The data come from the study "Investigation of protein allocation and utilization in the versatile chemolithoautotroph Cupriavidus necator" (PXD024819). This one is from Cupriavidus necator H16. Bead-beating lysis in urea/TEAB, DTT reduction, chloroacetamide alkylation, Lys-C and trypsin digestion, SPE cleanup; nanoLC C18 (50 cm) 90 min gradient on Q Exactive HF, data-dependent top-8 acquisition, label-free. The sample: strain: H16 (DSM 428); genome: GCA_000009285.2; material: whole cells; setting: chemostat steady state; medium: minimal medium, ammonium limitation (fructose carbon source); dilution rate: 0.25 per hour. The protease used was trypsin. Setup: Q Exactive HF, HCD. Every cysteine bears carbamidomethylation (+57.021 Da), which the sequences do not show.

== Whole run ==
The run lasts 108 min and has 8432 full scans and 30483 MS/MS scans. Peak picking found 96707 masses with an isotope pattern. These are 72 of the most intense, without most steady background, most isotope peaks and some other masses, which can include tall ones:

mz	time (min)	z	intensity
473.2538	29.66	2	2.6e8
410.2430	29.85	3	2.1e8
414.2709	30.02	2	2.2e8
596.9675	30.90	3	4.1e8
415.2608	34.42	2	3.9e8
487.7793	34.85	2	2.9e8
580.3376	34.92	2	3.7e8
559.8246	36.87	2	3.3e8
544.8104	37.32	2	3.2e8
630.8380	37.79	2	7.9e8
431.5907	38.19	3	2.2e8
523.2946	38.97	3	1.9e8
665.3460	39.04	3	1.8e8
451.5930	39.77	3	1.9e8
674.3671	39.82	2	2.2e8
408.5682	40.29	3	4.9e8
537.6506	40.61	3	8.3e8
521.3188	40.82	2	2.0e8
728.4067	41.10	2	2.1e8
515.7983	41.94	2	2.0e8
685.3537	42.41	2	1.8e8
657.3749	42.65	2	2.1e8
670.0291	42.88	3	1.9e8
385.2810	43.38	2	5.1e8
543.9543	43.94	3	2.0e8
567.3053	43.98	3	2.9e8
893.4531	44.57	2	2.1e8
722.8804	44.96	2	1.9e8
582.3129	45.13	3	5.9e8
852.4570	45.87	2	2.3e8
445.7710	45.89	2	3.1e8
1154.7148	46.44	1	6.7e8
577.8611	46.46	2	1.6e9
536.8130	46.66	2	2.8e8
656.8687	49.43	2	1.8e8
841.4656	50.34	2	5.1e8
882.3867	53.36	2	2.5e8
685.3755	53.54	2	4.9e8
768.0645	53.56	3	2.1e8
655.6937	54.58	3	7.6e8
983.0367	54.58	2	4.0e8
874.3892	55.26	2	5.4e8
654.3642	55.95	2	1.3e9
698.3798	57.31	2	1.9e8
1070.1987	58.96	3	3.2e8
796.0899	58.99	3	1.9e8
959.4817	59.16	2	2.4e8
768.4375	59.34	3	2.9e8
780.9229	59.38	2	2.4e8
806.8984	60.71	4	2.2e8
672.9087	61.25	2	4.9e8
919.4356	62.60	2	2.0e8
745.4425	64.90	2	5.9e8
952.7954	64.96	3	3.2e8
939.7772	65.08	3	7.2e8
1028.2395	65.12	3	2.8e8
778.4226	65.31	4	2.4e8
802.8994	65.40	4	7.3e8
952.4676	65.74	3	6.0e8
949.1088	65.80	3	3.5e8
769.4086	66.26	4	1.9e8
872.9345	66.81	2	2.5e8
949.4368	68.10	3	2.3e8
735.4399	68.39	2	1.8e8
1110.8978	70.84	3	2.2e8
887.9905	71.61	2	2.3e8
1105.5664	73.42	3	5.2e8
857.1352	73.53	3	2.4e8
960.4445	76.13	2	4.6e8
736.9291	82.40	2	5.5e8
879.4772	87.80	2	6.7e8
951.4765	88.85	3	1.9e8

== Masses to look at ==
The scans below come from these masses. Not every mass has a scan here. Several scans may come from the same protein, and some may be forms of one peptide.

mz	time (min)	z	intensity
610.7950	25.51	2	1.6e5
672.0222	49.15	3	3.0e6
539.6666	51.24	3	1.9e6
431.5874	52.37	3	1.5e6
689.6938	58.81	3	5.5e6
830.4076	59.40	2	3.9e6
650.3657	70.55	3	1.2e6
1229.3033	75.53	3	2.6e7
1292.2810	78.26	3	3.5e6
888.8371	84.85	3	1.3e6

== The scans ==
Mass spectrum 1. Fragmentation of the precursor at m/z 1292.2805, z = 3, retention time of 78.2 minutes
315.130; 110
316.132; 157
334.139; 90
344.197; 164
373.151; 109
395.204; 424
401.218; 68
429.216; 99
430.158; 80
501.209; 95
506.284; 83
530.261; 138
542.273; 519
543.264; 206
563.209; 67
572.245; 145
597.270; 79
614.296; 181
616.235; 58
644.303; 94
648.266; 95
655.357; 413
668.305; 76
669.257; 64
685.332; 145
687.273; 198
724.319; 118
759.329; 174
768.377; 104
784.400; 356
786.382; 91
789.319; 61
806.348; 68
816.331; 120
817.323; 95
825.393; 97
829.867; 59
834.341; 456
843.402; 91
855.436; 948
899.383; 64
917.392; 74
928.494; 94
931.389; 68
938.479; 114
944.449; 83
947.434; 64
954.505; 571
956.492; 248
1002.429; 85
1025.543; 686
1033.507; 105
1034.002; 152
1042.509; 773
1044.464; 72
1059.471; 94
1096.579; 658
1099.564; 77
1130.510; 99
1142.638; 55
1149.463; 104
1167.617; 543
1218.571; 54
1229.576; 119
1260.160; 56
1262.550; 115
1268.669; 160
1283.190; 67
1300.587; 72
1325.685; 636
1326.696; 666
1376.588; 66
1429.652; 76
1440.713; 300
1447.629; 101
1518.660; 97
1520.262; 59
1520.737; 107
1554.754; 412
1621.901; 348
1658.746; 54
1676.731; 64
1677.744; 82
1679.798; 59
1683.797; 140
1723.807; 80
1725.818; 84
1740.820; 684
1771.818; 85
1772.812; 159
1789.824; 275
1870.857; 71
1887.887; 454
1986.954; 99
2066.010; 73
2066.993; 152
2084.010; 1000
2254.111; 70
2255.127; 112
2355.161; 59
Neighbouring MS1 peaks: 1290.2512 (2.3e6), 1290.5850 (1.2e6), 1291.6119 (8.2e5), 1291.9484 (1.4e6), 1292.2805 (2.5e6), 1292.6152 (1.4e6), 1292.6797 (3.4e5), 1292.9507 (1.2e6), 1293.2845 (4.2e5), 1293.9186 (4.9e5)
Top hit: none found

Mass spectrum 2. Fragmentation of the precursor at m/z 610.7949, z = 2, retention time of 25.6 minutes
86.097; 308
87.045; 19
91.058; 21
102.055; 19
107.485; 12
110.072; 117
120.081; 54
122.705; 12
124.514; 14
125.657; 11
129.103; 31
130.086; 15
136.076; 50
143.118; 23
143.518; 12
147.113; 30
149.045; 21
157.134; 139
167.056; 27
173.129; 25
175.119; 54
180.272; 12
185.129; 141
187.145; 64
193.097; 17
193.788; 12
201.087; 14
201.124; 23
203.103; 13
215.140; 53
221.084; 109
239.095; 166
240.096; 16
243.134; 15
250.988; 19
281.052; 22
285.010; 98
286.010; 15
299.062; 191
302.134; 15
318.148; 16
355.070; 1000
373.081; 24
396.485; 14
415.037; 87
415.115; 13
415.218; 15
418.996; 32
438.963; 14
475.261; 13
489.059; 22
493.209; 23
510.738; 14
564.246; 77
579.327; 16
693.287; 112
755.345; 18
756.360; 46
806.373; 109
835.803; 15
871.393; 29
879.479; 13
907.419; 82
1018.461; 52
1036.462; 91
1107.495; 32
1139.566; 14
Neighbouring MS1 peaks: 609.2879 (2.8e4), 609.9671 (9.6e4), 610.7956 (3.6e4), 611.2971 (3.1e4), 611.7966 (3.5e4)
Top hit: LAETLEACGEK
Match confidence: 99%
From: MBL fold metallo-hydrolase (H16_A0164, Q0KFA5)
Assignments:
mz,ion
86.097,Imm-L/I
185.129,b2
157.134,a2
693.287,y6
806.373,y7
1036.462,y9
907.419,y8
564.246,y5
1107.495,y10
129.103,y1-H2O
147.113,y1
493.209,y4
102.055,Imm-E
415.218,b4
302.134,int(AET)
130.086,y1-NH3

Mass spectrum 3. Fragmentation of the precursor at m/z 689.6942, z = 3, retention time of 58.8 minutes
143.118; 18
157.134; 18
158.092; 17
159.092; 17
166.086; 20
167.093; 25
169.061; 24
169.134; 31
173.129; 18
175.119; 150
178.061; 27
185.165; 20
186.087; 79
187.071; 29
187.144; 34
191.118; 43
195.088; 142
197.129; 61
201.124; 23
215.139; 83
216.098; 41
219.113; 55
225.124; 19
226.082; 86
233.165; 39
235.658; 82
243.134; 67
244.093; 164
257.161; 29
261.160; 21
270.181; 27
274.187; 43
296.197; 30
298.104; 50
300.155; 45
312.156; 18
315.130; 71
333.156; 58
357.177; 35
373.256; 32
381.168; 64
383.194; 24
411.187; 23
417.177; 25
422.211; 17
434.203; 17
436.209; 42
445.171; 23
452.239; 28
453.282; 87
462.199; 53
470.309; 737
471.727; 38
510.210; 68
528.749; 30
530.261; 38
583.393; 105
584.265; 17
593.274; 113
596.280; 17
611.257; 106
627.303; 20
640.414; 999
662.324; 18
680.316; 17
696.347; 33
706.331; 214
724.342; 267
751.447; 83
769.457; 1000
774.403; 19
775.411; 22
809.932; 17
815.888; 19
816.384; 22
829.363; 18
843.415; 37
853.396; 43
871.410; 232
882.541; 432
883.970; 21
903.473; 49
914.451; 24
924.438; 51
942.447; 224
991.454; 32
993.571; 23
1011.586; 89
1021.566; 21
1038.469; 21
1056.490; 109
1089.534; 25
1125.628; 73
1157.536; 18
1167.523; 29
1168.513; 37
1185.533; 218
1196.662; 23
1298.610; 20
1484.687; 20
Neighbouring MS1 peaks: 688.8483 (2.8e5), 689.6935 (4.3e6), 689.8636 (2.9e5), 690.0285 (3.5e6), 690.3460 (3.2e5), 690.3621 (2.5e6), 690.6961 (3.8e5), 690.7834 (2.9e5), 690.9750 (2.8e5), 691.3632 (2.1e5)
Top hit: GHWETIFANELEGLPVVR
Match confidence: 99%
From: MBL fold metallo-hydrolase (H16_A0164, Q0KFA5)
Assignments:
mz,ion
769.457,y7
640.414,y6
470.309,y4
882.541,y8
724.342,b6
871.410,b7
942.447,b8
1185.533,b10
706.331,b6-H2O
244.093,int(NE)
175.119,y1
195.088,b2
593.274,b10²⁺
1056.490,b9
611.257,b5
583.393,y5
1011.586,y9
453.282,y4-NH3
226.082,int(NE-H2O)
215.139,int(TI)
751.447,y7-H2O
235.658,y4²⁺
186.087,int(AN)
1125.628,y10
315.130,int(ANE)
510.210,b4
243.134,int(EL)
381.168,b3
197.129,int(PV)
333.156,int(FAN)
219.113,int(FA)
462.199,int(FANE)
924.438,b8-H2O
300.155,int(LEG)
274.187,y2
853.396,b7-H2O
191.118,int(FA-CO)
436.209,b7²⁺
216.098,int(NE-CO)
233.165,int(IF-CO)
530.261,int(WETI)
471.727,b8²⁺
1168.513,b10-NH3
843.415,a7
357.177,int(NEL)
187.144,int(TI-CO)
696.347,a6
373.256,y3
169.134,int(PV-CO)
296.197,int(PVV)
528.749,b9²⁺
187.071,int(EG)
257.161,y2-NH3
1167.523,b10-H2O
417.177,int(WET)
167.093,a2
914.451,a8
169.061,int(EG-H2O)
1196.662,y11
993.571,y9-H2O
261.160,int(IF)
1298.610,b11
1484.687,b13
225.124,int(EL-H2O)
1157.536,a10
584.265,b10-H2O²⁺
159.092,Imm-W
158.092,y1-NH3

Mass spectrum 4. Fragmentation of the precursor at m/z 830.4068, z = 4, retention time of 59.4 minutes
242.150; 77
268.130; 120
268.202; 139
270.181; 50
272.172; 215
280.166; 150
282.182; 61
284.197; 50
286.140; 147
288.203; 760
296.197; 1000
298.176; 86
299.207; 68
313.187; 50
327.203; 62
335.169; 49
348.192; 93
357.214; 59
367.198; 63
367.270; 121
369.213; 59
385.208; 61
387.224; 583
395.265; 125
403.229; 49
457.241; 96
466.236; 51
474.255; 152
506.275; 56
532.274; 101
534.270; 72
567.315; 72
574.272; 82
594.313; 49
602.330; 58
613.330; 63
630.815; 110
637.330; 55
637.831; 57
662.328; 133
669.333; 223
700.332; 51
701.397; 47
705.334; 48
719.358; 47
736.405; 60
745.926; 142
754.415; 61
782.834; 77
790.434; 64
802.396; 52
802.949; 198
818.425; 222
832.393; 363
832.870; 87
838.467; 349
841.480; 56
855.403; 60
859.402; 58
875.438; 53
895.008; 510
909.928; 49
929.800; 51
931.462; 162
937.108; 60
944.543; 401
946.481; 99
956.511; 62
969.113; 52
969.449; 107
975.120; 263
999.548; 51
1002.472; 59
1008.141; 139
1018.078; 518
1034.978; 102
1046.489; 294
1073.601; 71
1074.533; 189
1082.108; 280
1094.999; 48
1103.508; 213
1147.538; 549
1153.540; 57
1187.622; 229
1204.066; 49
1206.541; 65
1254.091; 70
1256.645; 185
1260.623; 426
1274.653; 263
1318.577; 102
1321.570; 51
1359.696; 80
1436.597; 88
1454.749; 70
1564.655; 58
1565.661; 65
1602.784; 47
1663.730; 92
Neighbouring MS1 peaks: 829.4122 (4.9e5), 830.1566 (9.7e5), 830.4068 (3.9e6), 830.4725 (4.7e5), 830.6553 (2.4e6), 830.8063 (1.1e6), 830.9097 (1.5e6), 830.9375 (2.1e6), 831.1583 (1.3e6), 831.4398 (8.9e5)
Top hit: no peptide assigned

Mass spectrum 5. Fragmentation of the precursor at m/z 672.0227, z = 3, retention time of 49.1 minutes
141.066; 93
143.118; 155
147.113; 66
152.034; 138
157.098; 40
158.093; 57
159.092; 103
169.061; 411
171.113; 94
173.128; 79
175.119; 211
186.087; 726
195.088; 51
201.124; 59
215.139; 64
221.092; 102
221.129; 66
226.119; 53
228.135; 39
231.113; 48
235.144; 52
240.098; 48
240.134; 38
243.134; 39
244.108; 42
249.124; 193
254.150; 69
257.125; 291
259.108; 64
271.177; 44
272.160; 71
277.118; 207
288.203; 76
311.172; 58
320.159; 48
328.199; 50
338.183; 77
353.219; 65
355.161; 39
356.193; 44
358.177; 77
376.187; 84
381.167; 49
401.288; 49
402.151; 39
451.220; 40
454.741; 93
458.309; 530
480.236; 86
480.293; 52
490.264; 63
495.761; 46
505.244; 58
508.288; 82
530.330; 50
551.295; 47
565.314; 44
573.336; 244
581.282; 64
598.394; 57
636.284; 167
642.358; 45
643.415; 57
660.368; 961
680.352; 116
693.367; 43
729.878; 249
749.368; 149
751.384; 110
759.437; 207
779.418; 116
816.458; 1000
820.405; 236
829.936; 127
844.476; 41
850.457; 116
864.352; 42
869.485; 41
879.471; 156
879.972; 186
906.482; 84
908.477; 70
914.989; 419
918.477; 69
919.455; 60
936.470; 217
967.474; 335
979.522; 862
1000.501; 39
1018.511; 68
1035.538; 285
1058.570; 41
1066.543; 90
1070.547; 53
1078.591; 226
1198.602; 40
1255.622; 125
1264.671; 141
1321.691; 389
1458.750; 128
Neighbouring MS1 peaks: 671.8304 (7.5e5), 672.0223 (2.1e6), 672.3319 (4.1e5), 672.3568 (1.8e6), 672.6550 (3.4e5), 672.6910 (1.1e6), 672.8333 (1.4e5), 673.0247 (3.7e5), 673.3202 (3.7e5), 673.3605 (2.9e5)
Top hit: GQAVTVHGWVYGVSDGLLR
Match confidence: 99%
From: Carbonic anhydrase 2 (can, Q0KFA0)
Assignments:
mz,ion
816.458,y8
660.368,y6
979.522,y9
186.087,b2
458.309,y4
914.989,y17²⁺
169.061,b2-NH3
1321.691,y12
257.125,b3
1035.538,b10
729.878,y13²⁺
573.336,y5
1078.591,y10
936.470,b9
175.119,y1
759.437,y7
879.972,y16²⁺ M+1
879.471,y16²⁺
143.118,int(AV-CO)
1264.671,y11
1458.750,y13
829.936,y15²⁺
1255.622,b12
779.418,y14²⁺
159.092,Imm-W
221.092,int(YG)
171.113,int(AV)
480.236,int(VHGW)
906.482,y17-NH3²⁺
173.128,int(VT-CO)
338.183,b4-H2O
288.203,y2
272.160,int(AVT)
908.477,a9
254.150,int(AVT-H2O)
1018.511,b10-NH3
490.264,y9²⁺
201.124,int(VT)
158.093,a2
195.088,int(HG)
328.199,a4
401.288,y3
381.167,int(HGW)
320.159,int(VYG)
240.098,b3-NH3
642.358,y6-H2O
356.193,b4
271.177,y2-NH3
693.367,b7
244.108,int(GW)
1198.602,b11
157.098,int(GV)
Likely interfering peptide: EFVFALSDSEAK, charge 2, m/z 671.83; its peaks: y1 147.113, b2 277.118, b3 376.187, y6 636.284, y7 749.368, y8 820.405, y9 967.474, y10 1066.543

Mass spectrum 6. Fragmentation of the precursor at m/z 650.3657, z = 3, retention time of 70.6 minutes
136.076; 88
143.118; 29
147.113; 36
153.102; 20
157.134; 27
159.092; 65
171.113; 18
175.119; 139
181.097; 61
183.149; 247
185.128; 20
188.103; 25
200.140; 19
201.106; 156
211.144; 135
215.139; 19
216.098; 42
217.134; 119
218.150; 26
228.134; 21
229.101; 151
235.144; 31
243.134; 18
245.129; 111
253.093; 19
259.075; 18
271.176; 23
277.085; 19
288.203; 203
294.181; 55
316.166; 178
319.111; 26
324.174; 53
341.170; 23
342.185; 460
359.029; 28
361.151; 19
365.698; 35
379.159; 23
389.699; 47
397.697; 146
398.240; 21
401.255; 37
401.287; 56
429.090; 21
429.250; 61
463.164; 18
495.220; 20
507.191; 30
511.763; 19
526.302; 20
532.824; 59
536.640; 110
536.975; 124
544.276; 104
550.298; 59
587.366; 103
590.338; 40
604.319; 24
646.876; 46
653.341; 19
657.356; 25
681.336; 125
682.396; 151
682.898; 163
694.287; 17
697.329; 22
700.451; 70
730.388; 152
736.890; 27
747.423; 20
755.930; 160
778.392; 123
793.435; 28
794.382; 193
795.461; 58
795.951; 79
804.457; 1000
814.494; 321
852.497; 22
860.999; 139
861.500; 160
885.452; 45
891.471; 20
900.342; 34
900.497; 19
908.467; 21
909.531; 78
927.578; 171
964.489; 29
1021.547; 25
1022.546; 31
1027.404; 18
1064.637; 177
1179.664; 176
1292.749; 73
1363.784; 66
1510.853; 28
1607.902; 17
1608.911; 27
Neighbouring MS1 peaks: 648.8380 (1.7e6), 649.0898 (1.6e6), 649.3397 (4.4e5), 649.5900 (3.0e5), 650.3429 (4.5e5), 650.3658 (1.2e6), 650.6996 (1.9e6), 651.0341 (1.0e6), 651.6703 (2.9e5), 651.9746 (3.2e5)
Top hit: MPLPFALDHINLWLLR
Match confidence: 99%
From: MBL fold metallo-hydrolase (H16_A0164, Q0KFA5)
Assignments:
mz,ion
804.457,y13²⁺
342.185,b3
814.494,y6
183.149,int(PL-CO)
288.203,y2
316.166,int(PFA)
1064.637,y8
1179.664,y9
927.578,y7
682.898,y11²⁺ M+1
755.930,y12²⁺
861.500,y14²⁺ M+1
201.106,a2
229.101,b2
682.396,y11²⁺
175.119,y1
860.999,y14²⁺
211.144,int(PL)
681.336,int(PFALDH)
536.975,y13³⁺ M+1
217.134,int(PF-CO)
245.129,int(PF)
536.640,y13³⁺
544.276,int(PFALD)
587.366,y4
795.951,y13-NH3²⁺
909.531,y15²⁺
1292.749,y10
700.451,y5
1363.784,y11
159.092,Imm-W
429.250,int(LPFA)
532.824,y8²⁺
401.287,y3
324.174,b3-H2O
646.876,y10²⁺
885.452,b8
590.338,y9²⁺
1510.853,y12
1608.911,y13 M+1
157.134,int(AL-CO)
271.176,y2-NH3
228.134,int(IN)
526.302,int(PLPFA)
747.423,y12-NH3²⁺
185.128,int(AL)
511.763,b9²⁺
253.093,int(DH)
200.140,int(IN-CO)
1607.902,y13

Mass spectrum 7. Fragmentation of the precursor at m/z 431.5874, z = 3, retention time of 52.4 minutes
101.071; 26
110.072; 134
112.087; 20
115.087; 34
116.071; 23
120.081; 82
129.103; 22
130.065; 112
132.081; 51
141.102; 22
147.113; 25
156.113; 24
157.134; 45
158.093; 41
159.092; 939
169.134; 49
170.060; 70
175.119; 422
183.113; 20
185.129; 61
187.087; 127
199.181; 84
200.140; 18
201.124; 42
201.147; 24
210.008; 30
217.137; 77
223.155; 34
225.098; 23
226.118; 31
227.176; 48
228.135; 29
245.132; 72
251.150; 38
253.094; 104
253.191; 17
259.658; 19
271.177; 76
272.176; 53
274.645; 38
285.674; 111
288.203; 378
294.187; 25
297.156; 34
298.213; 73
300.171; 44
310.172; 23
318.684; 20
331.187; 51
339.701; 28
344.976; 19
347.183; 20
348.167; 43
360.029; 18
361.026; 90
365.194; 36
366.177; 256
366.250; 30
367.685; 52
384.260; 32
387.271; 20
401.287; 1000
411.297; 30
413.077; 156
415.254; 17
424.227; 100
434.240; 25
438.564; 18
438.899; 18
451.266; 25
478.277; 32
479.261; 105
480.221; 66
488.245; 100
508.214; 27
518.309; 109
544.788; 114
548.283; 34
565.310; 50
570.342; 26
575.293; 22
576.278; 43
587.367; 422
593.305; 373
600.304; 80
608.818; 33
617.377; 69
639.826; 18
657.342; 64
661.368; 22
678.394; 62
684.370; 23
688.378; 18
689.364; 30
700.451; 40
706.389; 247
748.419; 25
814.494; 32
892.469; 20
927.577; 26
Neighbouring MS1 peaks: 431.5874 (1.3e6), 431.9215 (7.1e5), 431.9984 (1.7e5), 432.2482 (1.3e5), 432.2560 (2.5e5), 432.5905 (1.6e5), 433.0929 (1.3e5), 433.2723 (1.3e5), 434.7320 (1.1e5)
Relative to scan 6, this peptide measures about 656.33 Da lighter. The peaks in common include scan 6's y1, y2, y3, y4, y5, y6 and y7.
Top hit: LDHINLWLLR
Match confidence: 99%
From: MBL fold metallo-hydrolase (H16_A0164, Q0KFA5)
Assignments:
mz,ion
401.287,y3
159.092,Imm-W
175.119,y1
587.367,y4
288.203,y2
593.305,b5
366.177,b3
706.389,b6
110.072,Imm-H
285.674,y4-NH3²⁺
479.261,b4
253.094,int(DH)
199.181,int(LL-CO)
271.177,y2-NH3
480.221,int(DHIN)
678.394,a6
272.176,int(LW-CO)
565.310,a5
227.176,int(LL)
300.171,int(LW)
348.167,b3-H2O
576.278,b5-NH3
201.124,a2
158.093,y1-NH3
700.451,y5
251.150,int(HI)
365.194,int(HIN)
297.156,b5²⁺
223.155,int(HI-CO)
478.277,int(HINL)
814.494,y6
384.260,y3-NH3
689.364,b6-NH3
228.135,int(IN)
570.342,y4-NH3
927.577,y7
451.266,a4
294.187,y4²⁺
201.147,y3²⁺
225.098,int(DH-CO)
575.293,b5-H2O
112.087,Imm-R-NH3
892.469,b7
688.378,b6-H2O
200.140,int(IN-CO)

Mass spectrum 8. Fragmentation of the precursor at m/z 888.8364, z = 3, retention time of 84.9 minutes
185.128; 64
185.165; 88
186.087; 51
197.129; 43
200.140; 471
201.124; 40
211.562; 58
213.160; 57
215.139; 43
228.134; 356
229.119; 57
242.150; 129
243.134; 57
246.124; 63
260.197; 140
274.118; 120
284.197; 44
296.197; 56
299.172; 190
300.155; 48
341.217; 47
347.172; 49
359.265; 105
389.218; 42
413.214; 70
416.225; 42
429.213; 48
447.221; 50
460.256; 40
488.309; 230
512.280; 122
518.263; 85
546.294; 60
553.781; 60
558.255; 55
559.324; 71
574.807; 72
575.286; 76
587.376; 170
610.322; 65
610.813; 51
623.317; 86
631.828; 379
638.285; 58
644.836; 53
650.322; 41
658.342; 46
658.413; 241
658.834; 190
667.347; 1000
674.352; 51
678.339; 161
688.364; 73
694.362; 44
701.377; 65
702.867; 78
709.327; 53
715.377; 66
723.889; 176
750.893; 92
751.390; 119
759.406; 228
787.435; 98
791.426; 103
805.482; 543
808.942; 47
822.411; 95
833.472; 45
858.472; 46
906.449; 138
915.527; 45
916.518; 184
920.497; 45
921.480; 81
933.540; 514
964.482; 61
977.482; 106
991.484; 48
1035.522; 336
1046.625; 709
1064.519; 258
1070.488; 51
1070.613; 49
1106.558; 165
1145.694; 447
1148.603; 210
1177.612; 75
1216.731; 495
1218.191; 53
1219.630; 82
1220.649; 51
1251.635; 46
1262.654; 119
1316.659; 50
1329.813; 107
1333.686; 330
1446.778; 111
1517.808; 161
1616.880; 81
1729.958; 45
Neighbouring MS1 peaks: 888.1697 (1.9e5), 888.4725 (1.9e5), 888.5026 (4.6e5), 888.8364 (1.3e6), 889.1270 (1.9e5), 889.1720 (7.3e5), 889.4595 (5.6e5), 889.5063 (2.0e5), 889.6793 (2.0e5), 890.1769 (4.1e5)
Top hit: NIANVIAHSDLNALAVIQFAVEVLK as its M+2 isotope
Match confidence: 99%
From: Carbonic anhydrase 2 (can, Q0KFA0)
Assignments:
mz,ion
667.347,b13²⁺
1046.625,y9
805.482,y7
933.540,y8
1216.731,y11
200.140,a2
1145.694,y10
631.828,b12²⁺
228.134,b2
1035.522,b10
1333.686,b13
658.413,y6
488.309,y4
759.406,b15²⁺
1148.603,b11
658.834,b13-NH3²⁺
299.172,b3
916.518,y8-NH3
723.889,b14²⁺
587.376,y5
1517.808,b15
260.197,y2
242.150,int(IQ)
512.280,b5
1262.654,b12
751.390,b15-NH3²⁺ M+1
1446.778,b14
1329.813,y12
359.265,y3
750.893,b15-NH3²⁺
185.165,int(VI-CO)
623.317,b12-NH3²⁺
518.263,b10²⁺
1616.880,b16
574.807,b11²⁺
413.214,b4
715.377,b14-NH3²⁺
185.128,int(IA)
229.119,int(DL)
213.160,int(VI)
1218.191,y23²⁺
186.087,int(AN)
447.221,int(FAVE)
1316.659,b13-NH3
347.172,int(QFA)
300.155,int(AVE)
808.942,b16²⁺
341.217,int(VIQ)
658.342,b13-H2O²⁺
920.497,b9
915.527,y17²⁺
1729.958,b17
284.197,int(VIA)
389.218,int(IQF)
201.124,int(DL-CO)
460.256,int(IQFA)

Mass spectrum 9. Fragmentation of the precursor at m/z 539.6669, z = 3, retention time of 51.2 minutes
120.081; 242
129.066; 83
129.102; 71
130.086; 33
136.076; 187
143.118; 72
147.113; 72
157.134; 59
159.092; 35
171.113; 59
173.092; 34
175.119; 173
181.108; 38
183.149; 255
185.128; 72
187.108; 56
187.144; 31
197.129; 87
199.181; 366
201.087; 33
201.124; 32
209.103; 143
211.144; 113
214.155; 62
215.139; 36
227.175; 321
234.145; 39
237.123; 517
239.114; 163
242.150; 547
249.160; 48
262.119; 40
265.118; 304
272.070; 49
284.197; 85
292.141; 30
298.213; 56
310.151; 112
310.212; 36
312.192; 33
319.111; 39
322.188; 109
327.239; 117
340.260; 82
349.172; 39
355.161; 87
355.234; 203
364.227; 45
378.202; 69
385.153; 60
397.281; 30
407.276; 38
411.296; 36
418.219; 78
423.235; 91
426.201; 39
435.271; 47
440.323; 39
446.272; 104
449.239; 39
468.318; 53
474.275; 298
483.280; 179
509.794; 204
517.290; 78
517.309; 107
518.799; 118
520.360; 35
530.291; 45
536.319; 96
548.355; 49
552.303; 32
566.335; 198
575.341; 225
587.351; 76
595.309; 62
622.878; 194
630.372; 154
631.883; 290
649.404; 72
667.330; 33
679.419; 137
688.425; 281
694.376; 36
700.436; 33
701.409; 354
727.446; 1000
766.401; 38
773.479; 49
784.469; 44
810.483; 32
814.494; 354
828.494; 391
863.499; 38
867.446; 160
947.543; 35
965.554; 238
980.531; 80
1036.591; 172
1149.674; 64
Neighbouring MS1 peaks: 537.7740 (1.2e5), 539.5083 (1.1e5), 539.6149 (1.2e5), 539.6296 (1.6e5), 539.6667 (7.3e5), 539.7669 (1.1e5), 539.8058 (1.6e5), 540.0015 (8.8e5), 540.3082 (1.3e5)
Top hit: AGILIIAHTPLASALR
Match confidence: 99%
From: PTS sugar transporter subunit IIA (fruA, Q0KEU6)
Assignments:
mz,ion
727.446,y7
242.150,b3
828.494,y8
199.181,int(IL-CO)
227.175,int(IL)
474.275,y9-H2O²⁺
631.883,y12²⁺
688.425,y13²⁺
183.149,int(PL-CO)
965.554,y9
575.341,y11²⁺
509.794,y10-H2O²⁺
355.234,b4
566.335,y11-H2O²⁺
622.878,y12-H2O²⁺
483.280,y9²⁺
175.119,y1
1036.591,y10
239.114,int(HT)
209.103,int(AH)
679.419,y13-H2O²⁺
518.799,y10²⁺
327.239,a4
211.144,int(PL)
310.151,int(AHT)
322.188,int(IAH)
517.309,y5
446.272,y4
423.235,int(IAHT)
284.197,int(GIL)
129.066,b2
340.260,int(ILI)
143.118,int(GI-CO)
185.128,int(IA)
1149.674,y11
214.155,a3
171.113,int(GI)
157.134,int(IA-CO)
298.213,int(IIA)
468.318,b5
773.479,y15²⁺
435.271,int(IIAH)
364.227,y7²⁺
440.323,a5
181.108,int(AH-CO)
411.296,int(LIIA)
947.543,y9-H2O
312.192,int(TPL)
810.483,y8-H2O
292.141,int(AHT-H2O)
397.281,int(GILI)

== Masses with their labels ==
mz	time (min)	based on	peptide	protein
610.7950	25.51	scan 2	LAETLEACGEK	MBL fold metallo-hydrolase (Q0KFA5)
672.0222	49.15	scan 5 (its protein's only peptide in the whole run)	GQAVTVHGWVYGVSDGLLR	can (rests on one peptide)
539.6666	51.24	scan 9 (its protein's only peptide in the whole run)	AGILIIAHTPLASALR	fruA (rests on one peptide)
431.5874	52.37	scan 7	LDHINLWLLR	MBL fold metallo-hydrolase (Q0KFA5)
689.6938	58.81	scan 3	GHWETIFANELEGLPVVR	MBL fold metallo-hydrolase (Q0KFA5)
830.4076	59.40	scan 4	unassigned	-
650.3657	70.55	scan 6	MPLPFALDHINLWLLR	MBL fold metallo-hydrolase (Q0KFA5)
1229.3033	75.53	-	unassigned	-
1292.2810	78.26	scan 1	unassigned	-
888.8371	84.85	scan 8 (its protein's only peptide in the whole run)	NIANVIAHSDLNALAVIQFAVEVLK as its M+2 isotope	can (rests on one peptide)

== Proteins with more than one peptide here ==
- Scans 2, 3, 6 and 7: 4 peptides of MBL fold metallo-hydrolase (H16_A0164, Q0KFA5). These scans cover residues 34-49, 72-89 and 292-302 of its 358 residues.
- Scans 5 and 8: 2 peptides of Carbonic anhydrase 2 (can, Q0KFA0). These scans cover residues 66-90 and 173-191 of its 223 residues.